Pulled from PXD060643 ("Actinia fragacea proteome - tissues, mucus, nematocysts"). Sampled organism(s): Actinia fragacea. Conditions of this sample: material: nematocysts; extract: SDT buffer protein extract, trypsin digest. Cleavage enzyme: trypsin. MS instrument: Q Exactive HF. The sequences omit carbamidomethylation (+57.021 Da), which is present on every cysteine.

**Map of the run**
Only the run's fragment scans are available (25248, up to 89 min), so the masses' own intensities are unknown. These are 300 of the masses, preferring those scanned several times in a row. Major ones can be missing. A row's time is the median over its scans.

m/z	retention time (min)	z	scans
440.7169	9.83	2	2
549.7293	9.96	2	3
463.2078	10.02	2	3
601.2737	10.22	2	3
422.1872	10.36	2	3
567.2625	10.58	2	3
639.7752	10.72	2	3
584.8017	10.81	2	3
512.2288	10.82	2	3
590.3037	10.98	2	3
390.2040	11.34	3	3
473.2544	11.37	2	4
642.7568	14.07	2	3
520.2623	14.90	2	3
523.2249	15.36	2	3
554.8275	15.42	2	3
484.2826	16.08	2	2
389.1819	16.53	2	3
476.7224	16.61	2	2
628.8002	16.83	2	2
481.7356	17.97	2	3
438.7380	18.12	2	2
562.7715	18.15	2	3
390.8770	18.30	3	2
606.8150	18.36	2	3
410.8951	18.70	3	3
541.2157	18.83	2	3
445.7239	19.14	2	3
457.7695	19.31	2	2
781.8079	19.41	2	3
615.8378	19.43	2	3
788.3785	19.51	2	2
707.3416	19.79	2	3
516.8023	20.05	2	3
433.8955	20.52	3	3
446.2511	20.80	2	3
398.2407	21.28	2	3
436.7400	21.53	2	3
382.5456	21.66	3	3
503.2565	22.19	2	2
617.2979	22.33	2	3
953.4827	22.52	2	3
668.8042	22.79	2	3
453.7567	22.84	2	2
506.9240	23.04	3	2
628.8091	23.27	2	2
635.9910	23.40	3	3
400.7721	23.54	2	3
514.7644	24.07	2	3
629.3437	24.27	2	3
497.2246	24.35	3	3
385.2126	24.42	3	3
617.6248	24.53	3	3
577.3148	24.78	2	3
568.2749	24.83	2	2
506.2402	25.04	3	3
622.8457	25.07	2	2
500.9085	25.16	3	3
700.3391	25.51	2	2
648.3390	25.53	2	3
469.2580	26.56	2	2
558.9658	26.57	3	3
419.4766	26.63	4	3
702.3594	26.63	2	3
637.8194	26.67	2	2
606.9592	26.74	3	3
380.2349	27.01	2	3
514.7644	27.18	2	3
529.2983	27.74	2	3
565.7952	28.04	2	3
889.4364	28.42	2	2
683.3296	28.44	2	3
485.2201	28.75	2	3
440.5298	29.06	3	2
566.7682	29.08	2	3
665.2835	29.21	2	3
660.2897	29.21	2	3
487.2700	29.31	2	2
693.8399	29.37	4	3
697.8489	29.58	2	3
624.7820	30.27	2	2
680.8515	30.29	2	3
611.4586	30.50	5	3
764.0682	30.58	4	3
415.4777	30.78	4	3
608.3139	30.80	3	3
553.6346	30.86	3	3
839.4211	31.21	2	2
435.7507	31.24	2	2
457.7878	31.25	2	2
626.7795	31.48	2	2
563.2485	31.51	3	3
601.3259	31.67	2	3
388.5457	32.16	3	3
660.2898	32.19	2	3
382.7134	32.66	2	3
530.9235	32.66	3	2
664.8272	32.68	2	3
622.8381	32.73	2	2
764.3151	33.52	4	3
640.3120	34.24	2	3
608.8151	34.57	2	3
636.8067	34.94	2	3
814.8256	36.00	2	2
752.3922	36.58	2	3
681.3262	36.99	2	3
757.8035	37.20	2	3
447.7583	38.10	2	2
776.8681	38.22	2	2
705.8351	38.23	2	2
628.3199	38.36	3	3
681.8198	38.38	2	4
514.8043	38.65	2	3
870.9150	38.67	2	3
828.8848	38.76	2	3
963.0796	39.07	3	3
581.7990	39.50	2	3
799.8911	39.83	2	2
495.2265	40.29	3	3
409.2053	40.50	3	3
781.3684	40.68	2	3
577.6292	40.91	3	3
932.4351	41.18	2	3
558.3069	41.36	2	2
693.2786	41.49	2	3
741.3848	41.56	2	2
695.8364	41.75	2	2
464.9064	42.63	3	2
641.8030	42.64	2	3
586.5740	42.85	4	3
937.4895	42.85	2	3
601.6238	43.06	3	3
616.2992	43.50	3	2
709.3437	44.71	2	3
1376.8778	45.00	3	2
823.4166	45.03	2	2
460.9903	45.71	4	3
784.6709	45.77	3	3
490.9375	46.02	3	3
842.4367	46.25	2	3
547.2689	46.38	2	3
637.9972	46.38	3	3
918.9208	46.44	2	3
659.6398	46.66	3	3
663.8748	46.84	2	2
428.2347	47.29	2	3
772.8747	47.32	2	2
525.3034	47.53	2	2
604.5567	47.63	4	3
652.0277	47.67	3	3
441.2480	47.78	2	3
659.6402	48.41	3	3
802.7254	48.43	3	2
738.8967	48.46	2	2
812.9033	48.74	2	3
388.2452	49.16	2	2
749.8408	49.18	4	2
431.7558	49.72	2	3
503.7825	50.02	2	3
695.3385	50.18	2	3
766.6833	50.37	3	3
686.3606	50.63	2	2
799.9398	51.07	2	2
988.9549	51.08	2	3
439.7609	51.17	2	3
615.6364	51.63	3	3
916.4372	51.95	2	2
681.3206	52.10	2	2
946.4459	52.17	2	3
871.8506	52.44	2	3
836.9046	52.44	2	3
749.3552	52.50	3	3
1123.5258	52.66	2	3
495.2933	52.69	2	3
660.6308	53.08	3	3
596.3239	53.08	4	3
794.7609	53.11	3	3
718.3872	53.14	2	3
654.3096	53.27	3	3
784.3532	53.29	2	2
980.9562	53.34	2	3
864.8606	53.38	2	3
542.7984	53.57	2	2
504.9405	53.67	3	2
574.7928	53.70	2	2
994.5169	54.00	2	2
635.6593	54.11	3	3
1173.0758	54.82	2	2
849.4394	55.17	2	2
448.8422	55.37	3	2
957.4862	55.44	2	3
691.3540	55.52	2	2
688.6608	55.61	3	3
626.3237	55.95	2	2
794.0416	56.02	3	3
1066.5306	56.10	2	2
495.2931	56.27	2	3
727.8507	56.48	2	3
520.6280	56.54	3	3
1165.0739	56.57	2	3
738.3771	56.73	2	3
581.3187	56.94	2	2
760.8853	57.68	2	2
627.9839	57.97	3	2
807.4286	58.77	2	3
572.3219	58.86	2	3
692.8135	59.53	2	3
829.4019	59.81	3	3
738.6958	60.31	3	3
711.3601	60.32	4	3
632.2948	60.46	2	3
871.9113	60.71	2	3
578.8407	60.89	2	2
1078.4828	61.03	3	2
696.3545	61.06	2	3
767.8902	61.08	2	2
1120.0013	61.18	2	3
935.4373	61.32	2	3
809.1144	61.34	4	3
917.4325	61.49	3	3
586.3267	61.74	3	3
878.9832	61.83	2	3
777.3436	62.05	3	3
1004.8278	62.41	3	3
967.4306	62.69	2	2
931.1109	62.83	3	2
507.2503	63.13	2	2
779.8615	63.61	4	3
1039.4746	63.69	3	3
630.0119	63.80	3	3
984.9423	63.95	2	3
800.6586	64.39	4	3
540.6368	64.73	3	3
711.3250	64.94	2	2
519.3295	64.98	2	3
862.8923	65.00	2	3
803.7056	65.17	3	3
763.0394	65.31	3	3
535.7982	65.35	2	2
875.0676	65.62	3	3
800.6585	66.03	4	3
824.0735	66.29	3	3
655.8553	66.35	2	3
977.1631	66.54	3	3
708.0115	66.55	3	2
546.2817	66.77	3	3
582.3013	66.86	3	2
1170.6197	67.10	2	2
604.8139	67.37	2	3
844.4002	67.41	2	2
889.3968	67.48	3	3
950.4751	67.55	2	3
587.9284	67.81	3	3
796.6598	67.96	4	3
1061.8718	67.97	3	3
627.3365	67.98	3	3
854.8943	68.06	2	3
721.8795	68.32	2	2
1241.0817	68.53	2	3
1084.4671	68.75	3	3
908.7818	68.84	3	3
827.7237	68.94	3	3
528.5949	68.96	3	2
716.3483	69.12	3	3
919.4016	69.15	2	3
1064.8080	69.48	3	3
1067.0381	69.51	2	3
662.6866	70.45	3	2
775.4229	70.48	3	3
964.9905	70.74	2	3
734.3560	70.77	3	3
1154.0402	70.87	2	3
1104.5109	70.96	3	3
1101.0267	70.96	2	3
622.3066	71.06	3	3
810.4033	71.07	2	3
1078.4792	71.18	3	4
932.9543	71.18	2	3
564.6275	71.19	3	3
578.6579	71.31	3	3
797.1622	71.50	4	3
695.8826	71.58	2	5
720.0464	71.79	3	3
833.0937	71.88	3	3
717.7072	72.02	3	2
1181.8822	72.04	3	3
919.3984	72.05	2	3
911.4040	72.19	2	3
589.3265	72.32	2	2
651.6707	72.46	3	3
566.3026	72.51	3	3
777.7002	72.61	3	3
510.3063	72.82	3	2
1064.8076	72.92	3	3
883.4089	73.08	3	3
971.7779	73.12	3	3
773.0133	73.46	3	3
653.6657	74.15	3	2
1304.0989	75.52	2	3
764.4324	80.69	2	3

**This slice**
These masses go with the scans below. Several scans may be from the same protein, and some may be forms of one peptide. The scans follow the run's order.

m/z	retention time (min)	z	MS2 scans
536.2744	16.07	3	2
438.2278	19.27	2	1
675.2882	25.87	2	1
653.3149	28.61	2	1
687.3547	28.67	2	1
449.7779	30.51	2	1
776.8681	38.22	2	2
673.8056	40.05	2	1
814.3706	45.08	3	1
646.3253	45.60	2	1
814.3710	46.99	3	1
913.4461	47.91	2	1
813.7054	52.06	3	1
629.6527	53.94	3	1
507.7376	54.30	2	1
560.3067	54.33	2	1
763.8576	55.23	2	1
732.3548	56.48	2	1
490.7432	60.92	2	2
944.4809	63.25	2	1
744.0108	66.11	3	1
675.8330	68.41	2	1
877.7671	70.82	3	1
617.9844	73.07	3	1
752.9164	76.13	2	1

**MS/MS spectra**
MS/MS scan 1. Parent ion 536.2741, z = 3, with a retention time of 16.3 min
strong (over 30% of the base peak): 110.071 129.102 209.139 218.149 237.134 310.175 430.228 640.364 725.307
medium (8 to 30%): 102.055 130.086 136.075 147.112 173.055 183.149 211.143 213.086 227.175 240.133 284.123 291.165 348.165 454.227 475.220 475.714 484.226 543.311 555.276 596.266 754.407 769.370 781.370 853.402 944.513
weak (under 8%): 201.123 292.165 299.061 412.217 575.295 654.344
Fragment annotation:
mz,ion
102.055,immonium E
110.071,immonium H
129.102,y1-H2O
130.086,y1-NH3
147.112,y1
183.149,int PL-CO
201.123,y2-NH3
209.139,a2
211.143,int PL
213.086,int PD
218.149,y2
237.134,b2
284.123,int PDA
348.165,b3-H2O
412.217,y4-H2O
430.228,y4
475.220,b8-H2O²⁺
475.714,b8-NH3²⁺
484.226,b8²⁺
543.311,y5
596.266,b5
640.364,y6
725.307,b6
754.407,y7
853.402,b7
Best candidate: HVETEEKNPLPDAK - near certain, 99%

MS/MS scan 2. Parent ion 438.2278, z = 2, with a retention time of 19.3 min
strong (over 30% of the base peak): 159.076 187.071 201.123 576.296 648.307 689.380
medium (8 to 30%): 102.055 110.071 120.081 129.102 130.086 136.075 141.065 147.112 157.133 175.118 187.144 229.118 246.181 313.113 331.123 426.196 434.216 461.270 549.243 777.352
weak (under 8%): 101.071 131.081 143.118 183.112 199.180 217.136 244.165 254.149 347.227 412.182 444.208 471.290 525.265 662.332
Fragment annotation:
mz,ion
129.102,y1-H2O
130.086,y1-NH3
147.112,y1
159.076,a2
183.112,int TV-H2O
187.071,b2
201.123,int TV
229.118,int LD
246.181,y2
313.113,int DNT-H2O
331.123,int DNT
347.227,y3
444.208,int LDNT
461.270,y4
576.296,y5
689.380,y6
Best candidate: DALDNTVK - near certain, 98%

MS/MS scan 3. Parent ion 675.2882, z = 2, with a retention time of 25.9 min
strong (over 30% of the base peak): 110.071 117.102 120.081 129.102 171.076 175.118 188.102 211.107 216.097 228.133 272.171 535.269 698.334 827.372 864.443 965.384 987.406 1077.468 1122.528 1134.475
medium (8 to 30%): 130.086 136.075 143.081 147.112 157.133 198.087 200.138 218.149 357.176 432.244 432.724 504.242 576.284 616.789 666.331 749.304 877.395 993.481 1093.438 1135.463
Fragment annotation:
mz,ion
120.081,immonium F
129.102,y1-H2O
130.086,y1-NH3
136.075,immonium Y
147.112,y1
188.102,a2
198.087,b2-H2O
200.138,y2-H2O
216.097,b2
218.149,y2
535.269,y5
698.334,y6
827.372,y7
987.406,y8
1134.475,y9
Best candidate: NTFCEYSTEAK - near certain, 99%

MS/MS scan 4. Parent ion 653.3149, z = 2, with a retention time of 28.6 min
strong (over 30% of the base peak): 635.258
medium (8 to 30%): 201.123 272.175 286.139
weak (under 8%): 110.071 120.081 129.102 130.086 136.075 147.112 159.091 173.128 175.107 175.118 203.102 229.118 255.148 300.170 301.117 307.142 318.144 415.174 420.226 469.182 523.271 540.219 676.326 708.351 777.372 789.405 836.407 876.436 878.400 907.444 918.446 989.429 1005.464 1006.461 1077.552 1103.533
Fragment annotation:
mz,ion
175.107,a2
175.118,y1
203.102,b2
676.326,y6
789.405,y7
918.446,y8
1103.533,y11
Best candidate: TTGGAEIADDVTR - very likely, 85%
Probably mixed in: DLGLAQNASTSTK (2+, m/z 653.34): y1 147.112, b2 229.118, b3 286.139, y5 523.271, y7 708.351, y8 836.407, y9 907.444, y11 1077.552

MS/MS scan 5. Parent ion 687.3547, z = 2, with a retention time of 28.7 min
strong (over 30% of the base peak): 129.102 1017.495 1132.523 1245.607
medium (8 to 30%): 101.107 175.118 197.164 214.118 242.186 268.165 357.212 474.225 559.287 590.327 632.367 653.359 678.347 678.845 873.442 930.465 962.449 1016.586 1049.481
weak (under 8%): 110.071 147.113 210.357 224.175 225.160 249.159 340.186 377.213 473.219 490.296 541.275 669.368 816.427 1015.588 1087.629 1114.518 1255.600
Fragment annotation:
mz,ion
101.107,a1
175.118,y1
224.175,b2-H2O
225.160,b2-NH3
242.186,b2
340.186,b3-NH3
357.212,b3
377.213,y3
490.296,y4
653.359,y5
678.347,prec-H2O²⁺
678.845,prec-NH3²⁺
816.427,y6
873.442,y7
930.465,y8
1017.495,y9
1114.518,y10-H2O
1132.523,y10
1245.607,y11
Best candidate: KLDSGGYYITTR - near certain, 99%

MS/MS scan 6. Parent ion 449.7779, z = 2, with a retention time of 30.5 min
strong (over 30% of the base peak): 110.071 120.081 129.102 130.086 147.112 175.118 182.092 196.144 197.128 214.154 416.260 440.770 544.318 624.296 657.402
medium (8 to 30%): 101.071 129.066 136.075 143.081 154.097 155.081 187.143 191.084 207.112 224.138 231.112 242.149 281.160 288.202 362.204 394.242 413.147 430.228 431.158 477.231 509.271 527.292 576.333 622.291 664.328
Fragment annotation:
mz,ion
101.071,a1
175.118,y1
214.154,a2
224.138,b2-H2O
242.149,b2
288.202,y2
416.260,y3
440.770,prec-H2O²⁺
527.292,y4-NH3
544.318,y4
657.402,y5
Best candidate: QILQQLR - very likely, 90%; alternatively QLLQQLR - long shot, 10%

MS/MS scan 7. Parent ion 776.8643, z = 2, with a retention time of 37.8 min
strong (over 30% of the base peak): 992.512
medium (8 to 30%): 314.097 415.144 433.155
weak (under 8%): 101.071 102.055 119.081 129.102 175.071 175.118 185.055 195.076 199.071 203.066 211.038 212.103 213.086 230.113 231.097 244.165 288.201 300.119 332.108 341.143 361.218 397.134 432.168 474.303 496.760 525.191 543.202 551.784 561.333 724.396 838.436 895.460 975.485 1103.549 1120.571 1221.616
Fragment annotation:
mz,ion
101.071,immonium Q
102.055,immonium E
175.071,a2
175.118,y1
185.055,b2-H2O
203.066,b2
212.103,int TQ-H2O
213.086,int ET-H2O
230.113,int TQ
231.097,int ET
314.097,b3-H2O
332.108,b3
361.218,y3
415.144,b4-H2O
433.155,b4
474.303,y4
496.760,y9²⁺
543.202,b5-H2O
551.784,y10-H2O²⁺
561.333,y5
724.396,y6
838.436,y7
895.460,y8
975.485,y9-NH3
992.512,y9
1103.549,y10-NH3
1120.571,y10
1221.616,y11
Best candidate: DSETQPGNYSLSVR - near certain, 99%

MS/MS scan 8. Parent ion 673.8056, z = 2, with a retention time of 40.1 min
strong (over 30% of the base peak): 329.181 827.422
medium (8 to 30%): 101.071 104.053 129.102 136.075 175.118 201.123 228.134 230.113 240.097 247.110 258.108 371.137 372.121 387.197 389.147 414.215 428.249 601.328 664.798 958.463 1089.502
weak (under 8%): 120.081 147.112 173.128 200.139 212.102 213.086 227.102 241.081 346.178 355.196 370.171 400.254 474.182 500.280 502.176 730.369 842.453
Fragment annotation:
mz,ion
101.071,a1
104.053,immonium M
175.118,y1
213.086,int PD
227.102,int PE
230.113,a2
240.097,b2-H2O
241.081,b2-NH3
258.108,b2
370.171,y3-NH3
371.137,b3-H2O
372.121,b3-NH3
387.197,y3
389.147,b3
414.215,y7²⁺
500.280,y4
502.176,b4-H2O
601.328,y5
664.798,prec-H2O²⁺
730.369,y6
827.422,y7
958.463,y8
1089.502,y9
Best candidate: QEMMPETLPDR - near certain, 99%

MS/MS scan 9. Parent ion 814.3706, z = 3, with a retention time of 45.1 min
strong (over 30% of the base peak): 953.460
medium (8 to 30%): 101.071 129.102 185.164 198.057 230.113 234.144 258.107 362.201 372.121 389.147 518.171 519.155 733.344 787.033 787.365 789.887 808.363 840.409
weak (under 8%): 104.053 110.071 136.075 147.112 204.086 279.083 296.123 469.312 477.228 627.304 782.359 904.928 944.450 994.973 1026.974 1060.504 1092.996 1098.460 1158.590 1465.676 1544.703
Fragment annotation:
mz,ion
101.071,a1
104.053,immonium M
129.102,y1-H2O
147.112,y1
230.113,a2
234.144,y2
258.107,b2
279.083,int MM(+15.99)
362.201,y3
372.121,b3-NH3
389.147,b3
477.228,y4
518.171,b4-H2O
519.155,b4-NH3
627.304,y11²⁺
733.344,y13²⁺
782.359,y7
789.887,y14²⁺
808.363,prec-H2O³⁺
840.409,y15²⁺
904.928,y16²⁺
944.450,y17-H2O²⁺
953.460,y17²⁺
994.973,y18-CH4SO²⁺
1026.974,y18²⁺
1465.676,y13
Best candidate: QEMM(+15.99)PETLPDRSEVASFDQSK - near certain, 99%

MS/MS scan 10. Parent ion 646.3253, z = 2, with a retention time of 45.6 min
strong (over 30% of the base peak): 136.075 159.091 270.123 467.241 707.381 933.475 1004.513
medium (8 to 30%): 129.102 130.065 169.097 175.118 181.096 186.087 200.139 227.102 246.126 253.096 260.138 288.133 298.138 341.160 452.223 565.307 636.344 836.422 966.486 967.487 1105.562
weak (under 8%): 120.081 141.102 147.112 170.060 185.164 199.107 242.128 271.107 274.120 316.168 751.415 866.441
Fragment annotation:
mz,ion
136.075,immonium Y
141.102,int AP-CO
159.091,immonium W
169.097,int AP
175.118,y1
199.107,int PE-CO
227.102,int PE
260.138,a2
270.123,b2-H2O
288.133,b2
298.138,int APE
341.160,b3-H2O
452.223,y3
467.241,y8²⁺
565.307,y4
636.344,y5
707.381,y6
836.422,y7
933.475,y8
1004.513,y9
1105.562,y10
Best candidate: WTAPEAALYNR - near certain, 99%

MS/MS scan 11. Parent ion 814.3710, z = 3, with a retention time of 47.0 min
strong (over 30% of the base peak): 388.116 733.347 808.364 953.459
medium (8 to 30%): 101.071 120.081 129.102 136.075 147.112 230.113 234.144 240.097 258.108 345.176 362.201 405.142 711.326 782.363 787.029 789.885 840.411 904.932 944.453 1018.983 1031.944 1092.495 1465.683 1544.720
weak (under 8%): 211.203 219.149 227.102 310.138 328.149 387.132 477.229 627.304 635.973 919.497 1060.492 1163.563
Same precursor as scan 9, but 2 min later. A modification may sit on another residue here, which would move the fragments between the two sites. Recurring here: that scan's y7, y11²⁺, y13, y13²⁺, y14²⁺, y15²⁺, y16²⁺ and y17²⁺.
Fragment annotation:
mz,ion
101.071,a1
120.081,immonium F
129.102,y1-H2O
147.112,y1
227.102,int PE
230.113,a2
234.144,y2
240.097,b2-H2O
258.108,b2
310.138,int PET-H2O
328.149,int PET
345.176,y3-NH3
362.201,y3
387.132,b3-H2O
388.116,b3-NH3
405.142,b3
477.229,y4
627.304,y11²⁺
711.326,y6
733.347,y13²⁺
782.363,y7
789.885,y14²⁺
808.364,prec-H2O³⁺
840.411,y15²⁺
904.932,y16²⁺
944.453,y17-H2O²⁺
953.459,y17²⁺
1018.983,y18²⁺
1031.944,b18-NH3²⁺
1060.492,y19-CH4SO²⁺
1092.495,y19²⁺
1465.683,y13
Best candidate: QEM(+15.99)MPETLPDRSEVASFDQSK - near certain, 99%

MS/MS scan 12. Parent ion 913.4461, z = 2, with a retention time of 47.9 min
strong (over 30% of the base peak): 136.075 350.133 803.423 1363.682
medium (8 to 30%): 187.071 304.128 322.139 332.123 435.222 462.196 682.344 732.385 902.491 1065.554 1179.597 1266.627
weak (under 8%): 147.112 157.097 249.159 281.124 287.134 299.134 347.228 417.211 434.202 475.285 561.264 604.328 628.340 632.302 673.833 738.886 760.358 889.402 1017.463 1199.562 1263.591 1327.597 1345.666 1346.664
Fragment annotation:
mz,ion
136.075,immonium Y
147.112,y1
187.071,b2
281.124,int PSN-H2O
299.134,int PSN
322.139,a3
332.123,b3-H2O
347.228,y3
350.133,b3
462.196,int PSNY
475.285,y4
561.264,int PSNYV
604.328,y5
632.302,int PSNYVA
673.833,y12-NH3²⁺
682.344,y12²⁺
732.385,y6
738.886,y13²⁺
803.423,y7
902.491,y8
1065.554,y9
1179.597,y10
1266.627,y11
1345.666,y12-H2O
1346.664,y12-NH3
1363.682,y12
Best candidate: EGYIPSNYVAQEQSIK - very likely, 90%

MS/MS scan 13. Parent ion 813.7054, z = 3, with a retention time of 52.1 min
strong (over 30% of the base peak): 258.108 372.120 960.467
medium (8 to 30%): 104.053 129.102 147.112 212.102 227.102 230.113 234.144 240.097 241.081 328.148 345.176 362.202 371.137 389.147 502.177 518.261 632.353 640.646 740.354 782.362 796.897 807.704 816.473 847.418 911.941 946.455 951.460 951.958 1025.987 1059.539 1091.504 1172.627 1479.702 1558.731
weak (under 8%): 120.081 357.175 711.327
Fragment annotation:
mz,ion
104.053,immonium M
120.081,immonium F
129.102,y1-H2O
147.112,y1
227.102,int PE
230.113,a2
234.144,y2
240.097,b2-H2O
241.081,b2-NH3
258.108,b2
328.148,int PET
345.176,y3-NH3
362.202,y3
371.137,b3-H2O
372.120,b3-NH3
389.147,b3
502.177,b4-H2O
711.327,y6
740.354,y13²⁺
782.362,y7
796.897,y14²⁺
807.704,prec-H2O³⁺
847.418,y15²⁺
911.941,y16²⁺
951.460,y17-H2O²⁺
951.958,y17-NH3²⁺
960.467,y17²⁺
1025.987,y18²⁺
1091.504,y19²⁺
1479.702,y13
Best candidate: QEMMPETLPD(+14.02)RSEVASFDQSK - toss-up, 45%; alternatively QEMMPETLPDRSE(+14.02)VASFDQSK - long shot, 25%; alternatively QEMMPETLPDR(+14.02)SEVASFDQSK - long shot, 20%

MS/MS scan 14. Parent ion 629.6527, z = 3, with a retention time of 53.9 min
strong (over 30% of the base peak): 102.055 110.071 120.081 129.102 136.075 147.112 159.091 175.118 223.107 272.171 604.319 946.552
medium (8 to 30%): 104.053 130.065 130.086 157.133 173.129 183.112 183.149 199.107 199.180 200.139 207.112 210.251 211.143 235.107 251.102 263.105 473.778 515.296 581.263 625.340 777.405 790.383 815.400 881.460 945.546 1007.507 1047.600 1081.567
Fragment annotation:
mz,ion
102.055,immonium E
110.071,immonium H
136.075,immonium Y
175.118,y1
223.107,a2
251.102,b2
625.340,y5
881.460,y7
1081.567,y9
Best candidate: SYNNLDVTVQQALEHR - very likely, 90%

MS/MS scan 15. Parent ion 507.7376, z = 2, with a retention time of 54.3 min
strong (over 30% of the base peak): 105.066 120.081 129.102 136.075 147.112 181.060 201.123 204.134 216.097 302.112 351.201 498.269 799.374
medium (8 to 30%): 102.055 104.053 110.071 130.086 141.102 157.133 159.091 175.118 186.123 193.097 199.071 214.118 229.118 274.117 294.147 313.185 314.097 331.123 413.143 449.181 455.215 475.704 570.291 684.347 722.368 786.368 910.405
Fragment annotation:
mz,ion
120.081,immonium F
129.102,y1-H2O
130.086,y1-NH3
147.112,y1
159.091,immonium W
186.123,y2-H2O
199.071,b2-NH3
204.134,y2
216.097,b2
274.117,int DW-CO
302.112,int DW
314.097,b3-NH3
331.123,b3
351.201,y3
449.181,int DWF
455.215,y7-H2O²⁺
498.269,y4
684.347,y5
799.374,y6
910.405,y7-NH3
Best candidate: SQDWFFGK - near certain, 99%

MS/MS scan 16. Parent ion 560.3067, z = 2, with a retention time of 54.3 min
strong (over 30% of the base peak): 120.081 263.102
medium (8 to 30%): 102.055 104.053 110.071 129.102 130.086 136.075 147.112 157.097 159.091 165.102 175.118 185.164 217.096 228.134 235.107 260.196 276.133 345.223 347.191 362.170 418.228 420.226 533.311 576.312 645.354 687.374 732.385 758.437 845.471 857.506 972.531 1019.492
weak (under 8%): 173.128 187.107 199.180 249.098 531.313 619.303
Fragment annotation:
mz,ion
102.055,immonium E
120.081,immonium F
129.102,y1-H2O
130.086,y1-NH3
147.112,y1
228.134,int IN
235.107,a2
263.102,b2
347.191,y3
362.170,b3
418.228,y4
531.313,y5
645.354,y6
758.437,y7
857.506,y8
972.531,y9
Best candidate: FDVINLAAEK - near certain, 99%

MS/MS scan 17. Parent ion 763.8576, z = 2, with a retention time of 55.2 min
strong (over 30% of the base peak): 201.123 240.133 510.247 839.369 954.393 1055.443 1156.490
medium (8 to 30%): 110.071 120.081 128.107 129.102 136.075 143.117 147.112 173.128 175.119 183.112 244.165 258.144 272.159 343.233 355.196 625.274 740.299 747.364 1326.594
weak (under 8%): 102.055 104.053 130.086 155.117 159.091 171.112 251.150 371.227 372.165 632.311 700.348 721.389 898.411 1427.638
Fragment annotation:
mz,ion
104.053,immonium M
120.081,immonium F
143.117,int GI-CO
171.112,int GI
173.128,a2
175.119,y1
183.112,b2-H2O
201.123,b2
240.133,b3-H2O
258.144,b3
272.159,int TGI
343.233,a4
371.227,b4
510.247,y4
625.274,y5
740.299,y6
839.369,y7
954.393,y8
1055.443,y9
1156.490,y10
1326.594,y12
1427.638,y13
Best candidate: VTGITTDVDDFGMR - very likely, 90%

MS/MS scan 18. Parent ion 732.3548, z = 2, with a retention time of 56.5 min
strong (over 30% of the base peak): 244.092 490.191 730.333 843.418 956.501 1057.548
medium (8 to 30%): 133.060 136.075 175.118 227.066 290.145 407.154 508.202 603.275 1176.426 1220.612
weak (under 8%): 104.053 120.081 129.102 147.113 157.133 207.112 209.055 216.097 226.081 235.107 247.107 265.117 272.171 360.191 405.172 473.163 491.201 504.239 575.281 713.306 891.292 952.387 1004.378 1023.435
Fragment annotation:
mz,ion
136.075,immonium Y
175.118,y1
216.097,a2
226.081,b2-H2O
227.066,b2-NH3
244.092,b2
247.107,int YT-H2O
265.117,int YT
290.145,y2
405.172,y3
407.154,b3
490.191,b4-H2O
504.239,y4
508.202,b4
603.275,b5-H2O
713.306,y6-NH3
730.333,y6
843.418,y7
956.501,y8
1057.548,y9
1220.612,y10
Best candidate: DQYTILPEVDDR - near certain, 99%

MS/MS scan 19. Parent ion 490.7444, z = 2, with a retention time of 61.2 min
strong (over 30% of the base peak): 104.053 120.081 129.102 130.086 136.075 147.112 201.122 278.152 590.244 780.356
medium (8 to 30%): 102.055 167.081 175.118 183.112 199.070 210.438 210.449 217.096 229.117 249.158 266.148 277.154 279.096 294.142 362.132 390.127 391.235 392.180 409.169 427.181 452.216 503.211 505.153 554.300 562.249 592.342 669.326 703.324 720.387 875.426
Fragment annotation:
mz,ion
102.055,immonium E
104.053,immonium M
129.102,y1-H2O
130.086,y1-NH3
147.112,y1
201.122,a2
229.117,b2
278.152,y2
703.324,b6
Best candidate: DLMLETMK - long shot, 35%

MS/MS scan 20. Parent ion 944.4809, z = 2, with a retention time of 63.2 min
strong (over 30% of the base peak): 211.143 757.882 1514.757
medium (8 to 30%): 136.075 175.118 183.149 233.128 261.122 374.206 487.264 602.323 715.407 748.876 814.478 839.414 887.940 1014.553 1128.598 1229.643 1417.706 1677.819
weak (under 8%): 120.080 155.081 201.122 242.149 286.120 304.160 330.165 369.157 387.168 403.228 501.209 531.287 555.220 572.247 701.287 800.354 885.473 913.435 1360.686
Fragment annotation:
mz,ion
136.075,immonium Y
155.081,int PG
175.118,y1
183.149,a2
211.143,b2
233.128,int PY-CO
261.122,int PY
286.120,int PGM
304.160,y2
374.206,b3
387.168,int PGMT
403.228,y3
501.209,int PGMTN
531.287,y4
572.247,int PGMTNA
602.323,y5
715.407,y6
748.876,y14-H2O²⁺
757.882,y14²⁺
814.478,y7
839.414,y15²⁺
887.940,y16²⁺
1014.553,y9
1128.598,y10
1229.643,y11
1360.686,y12
1417.706,y13
1514.757,y14
1677.819,y15
Best candidate: IPYPGMTNAEVLAQVER - near certain, 99%

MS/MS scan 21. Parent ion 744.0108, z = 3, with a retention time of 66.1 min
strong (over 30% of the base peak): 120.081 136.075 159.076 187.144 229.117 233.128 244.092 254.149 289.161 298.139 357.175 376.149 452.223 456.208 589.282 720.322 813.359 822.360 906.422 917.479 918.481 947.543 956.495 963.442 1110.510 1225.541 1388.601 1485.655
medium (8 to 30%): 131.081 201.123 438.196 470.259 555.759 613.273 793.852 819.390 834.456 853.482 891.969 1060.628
Fragment annotation:
mz,ion
120.081,immonium F
131.081,a2
136.075,immonium Y
159.076,b2
201.123,int SL
229.117,int ID
254.149,b3-H2O
289.161,y3
376.149,int PYD
452.223,y4
456.208,b5-H2O
555.759,y10²⁺
589.282,y5
613.273,y11²⁺
720.322,y6
793.852,y14²⁺
813.359,y15-H2O²⁺
819.390,y7
822.360,y15²⁺
906.422,y8
963.442,y9
1110.510,y10
1225.541,y11
1388.601,y12
1485.655,y13
Best candidate: GTIDSLGTPYDFGSVMHYGGR - near certain, 99%

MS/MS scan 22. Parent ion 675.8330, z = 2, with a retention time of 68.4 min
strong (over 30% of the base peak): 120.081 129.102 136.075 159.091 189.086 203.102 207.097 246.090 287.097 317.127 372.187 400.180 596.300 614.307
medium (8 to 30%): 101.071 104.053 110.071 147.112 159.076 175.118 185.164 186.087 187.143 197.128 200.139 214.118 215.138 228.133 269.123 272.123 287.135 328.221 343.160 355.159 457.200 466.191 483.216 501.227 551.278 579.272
Fragment annotation:
mz,ion
104.053,immonium M
189.086,y2-H2O
207.097,y2
269.123,int NAT-H2O
287.097,b3
287.135,int NAT
317.127,int MNA
328.221,int ITL
343.160,int DNI
372.187,a4
400.180,b4
483.216,b5-H2O
501.227,b5
596.300,b6-H2O
614.307,b6
Best candidate: GDNITLLMNATTS - very likely, 90%

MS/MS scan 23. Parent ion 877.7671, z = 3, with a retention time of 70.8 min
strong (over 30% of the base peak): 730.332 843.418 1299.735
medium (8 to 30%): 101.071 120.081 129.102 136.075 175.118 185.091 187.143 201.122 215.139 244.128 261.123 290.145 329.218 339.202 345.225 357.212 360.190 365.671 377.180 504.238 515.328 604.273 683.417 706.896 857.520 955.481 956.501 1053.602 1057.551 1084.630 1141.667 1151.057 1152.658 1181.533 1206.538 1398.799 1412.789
Compared with scan 18, the neutral mass is about 1167.58 Da heavier. Shared peaks include scan 18's y1, y2, y4, y6, y7, y8 and y9.
Fragment annotation:
mz,ion
101.071,immonium Q
120.081,immonium F
136.075,immonium Y
175.118,y1
185.091,b2-H2O
187.143,int TI-CO
215.139,int TI
244.128,int KD
290.145,y2
357.212,int LKD
365.671,y6²⁺
504.238,y4
604.273,b6-H2O
730.332,y6
843.418,y7
956.501,y8
1057.551,y9
1151.057,y20²⁺
Best candidate: TTQSGFTGFLKDQYTILPEVDDR - very likely, 90%

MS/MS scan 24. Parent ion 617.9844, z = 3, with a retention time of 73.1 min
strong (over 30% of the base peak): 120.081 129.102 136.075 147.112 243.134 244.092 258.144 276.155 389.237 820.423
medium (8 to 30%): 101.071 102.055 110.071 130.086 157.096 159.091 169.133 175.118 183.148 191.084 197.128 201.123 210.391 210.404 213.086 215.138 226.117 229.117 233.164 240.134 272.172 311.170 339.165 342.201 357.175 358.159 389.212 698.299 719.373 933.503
Fragment annotation:
mz,ion
101.071,immonium Q
102.055,immonium E
120.081,immonium F
129.102,a2
130.086,y1-NH3
147.112,y1
157.096,b2
240.134,b3-H2O
258.144,b3
719.373,y6
820.423,y7
933.503,y8
Best candidate: VGTMSPQAFLTEAQIMK - very likely, 90%

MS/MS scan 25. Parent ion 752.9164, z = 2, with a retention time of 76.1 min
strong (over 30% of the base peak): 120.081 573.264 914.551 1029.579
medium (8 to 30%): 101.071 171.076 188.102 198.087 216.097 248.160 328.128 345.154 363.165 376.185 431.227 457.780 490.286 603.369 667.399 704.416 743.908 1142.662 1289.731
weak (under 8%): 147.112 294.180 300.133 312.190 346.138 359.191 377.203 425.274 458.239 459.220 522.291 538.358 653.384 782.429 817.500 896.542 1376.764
Fragment annotation:
mz,ion
101.071,a1
120.081,immonium F
147.112,y1
188.102,a2
198.087,b2-H2O
216.097,b2
248.160,y2
294.180,int PLT-H2O
312.190,int PLT
345.154,b3-H2O
346.138,b3-NH3
359.191,y3-H2O
363.165,b3
376.185,int FLD
377.203,y3
425.274,int PLTL
457.780,y8²⁺
458.239,b4-H2O
459.220,b4-NH3
490.286,y4
538.358,int PLTLL
573.264,b5-H2O
603.369,y5
667.399,int PLTLLE
704.416,y6
743.908,prec-H2O²⁺
817.500,y7
896.542,y8-H2O
914.551,y8
1029.579,y9
1142.662,y10
1289.731,y11
1376.764,y12
Best candidate: QSFLDPLTLLETK - near certain, 99%

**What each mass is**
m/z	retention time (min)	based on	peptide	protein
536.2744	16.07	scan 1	HVETEEKNPLPDAK	Microtubule-associated protein futsch-like (A0A6P8ICI1)
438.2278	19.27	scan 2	DALDNTVK	Endophilin-A3-like (A0A6P8HZC3)
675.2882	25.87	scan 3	NTFCEYSTEAK	Uncharacterized protein LOC116296574 isoform X2 (A0A6P8I647)
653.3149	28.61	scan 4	TTGGAEIADDVTR	Coiled-coil domain-containing protein CG32809-like isoform X3 (A0A6P8IMI1)
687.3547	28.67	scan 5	KLDSGGYYITTR	Tyrosine-protein kinase (A0A6P8HPA2)
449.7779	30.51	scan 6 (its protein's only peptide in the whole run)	QILQQLR	Conserved oligomeric Golgi complex subunit 8 (A0A6P8H7L3) (rests on one peptide)
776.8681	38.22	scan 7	DSETQPGNYSLSVR	Tyrosine-protein kinase (A0A6P8HPA2)
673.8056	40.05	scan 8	QEMMPETLPDR	Microtubule-associated protein futsch-like (A0A6P8ICI1)
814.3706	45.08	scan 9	QEMM(+15.99)PETLPDRSEVASFDQSK	Microtubule-associated protein futsch-like (A0A6P8ICI1)
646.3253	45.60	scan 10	WTAPEAALYNR	Tyrosine-protein kinase (A0A6P8HPA2)
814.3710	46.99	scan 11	QEM(+15.99)MPETLPDRSEVASFDQSK	Microtubule-associated protein futsch-like (A0A6P8ICI1)
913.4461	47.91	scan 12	EGYIPSNYVAQEQSIK	Tyrosine-protein kinase (A0A6P8HPA2)
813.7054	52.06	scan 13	QEMMPETLPD(+14.02)RSEVASFDQSK (site uncertain)	Microtubule-associated protein futsch-like (A0A6P8ICI1)
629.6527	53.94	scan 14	SYNNLDVTVQQALEHR	5'-AMP-activated protein kinase subunit gamma-1-like isoform X1 (A0A6P8IG72)
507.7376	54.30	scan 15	SQDWFFGK	Tyrosine-protein kinase (A0A6P8HPA2)
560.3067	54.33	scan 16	FDVINLAAEK	5'-AMP-activated protein kinase subunit gamma-1-like isoform X1 (A0A6P8IG72)
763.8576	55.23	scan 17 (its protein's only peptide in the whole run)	VTGITTDVDDFGMR	Sarcosine dehydrogenase, mitochondrial-like (A0A6P8HIV7) (rests on one peptide)
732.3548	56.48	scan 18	DQYTILPEVDDR	Uricase (A0A6P8I6M1)
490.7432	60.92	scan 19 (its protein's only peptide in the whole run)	DLMLETMK (only a guess)	Golgin subfamily B member 1-like isoform X1 (A0A6P8IUF8), if the peptide is right (rests on one peptide)
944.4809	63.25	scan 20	IPYPGMTNAEVLAQVER	Tyrosine-protein kinase (A0A6P8HPA2)
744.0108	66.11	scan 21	GTIDSLGTPYDFGSVMHYGGR	Metalloendopeptidase (A0A6P8J3F8)
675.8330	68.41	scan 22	GDNITLLMNATTS	Small nuclear ribonucleoprotein E (A0A6P8HR34)
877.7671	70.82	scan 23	TTQSGFTGFLKDQYTILPEVDDR	Uricase (A0A6P8I6M1)
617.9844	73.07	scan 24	VGTMSPQAFLTEAQIMK	Tyrosine-protein kinase (A0A6P8HPA2)
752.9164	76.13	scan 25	QSFLDPLTLLETK	Endophilin-A3-like (A0A6P8HZC3)

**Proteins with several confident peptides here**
- Scans 1, 8, 9, 11 and 13: 3 peptides of Microtubule-associated protein futsch-like (LOC116298974, A0A6P8ICI1, Actinia tenebrosa). These scans cover residues 267-287 and 326-339 of its 348 residues.
- Scans 2 and 25: 2 peptides of Endophilin-A3-like (LOC116296801, A0A6P8HZC3, Actinia tenebrosa). These scans cover residues 129-149 of its 352 residues.
- Scans 5, 7, 10, 12, 15, 20 and 24: 7 peptides of Tyrosine-protein kinase (LOC116293579, A0A6P8HPA2, Actinia tenebrosa). These scans cover residues 125-148, 172-185, 197-208, 293-309, 423-433 and 456-472 of its 527 residues.
- Scans 14 and 16: 2 peptides of 5'-AMP-activated protein kinase subunit gamma-1-like isoform X1 (LOC116300877, A0A6P8IG72, Actinia tenebrosa). These scans cover residues 420-445 of its 511 residues.
- Scans 18 and 23: 2 peptides of Uricase (LOC116298613, A0A6P8I6M1, Actinia tenebrosa). These scans cover residues 159-181 of its 298 residues.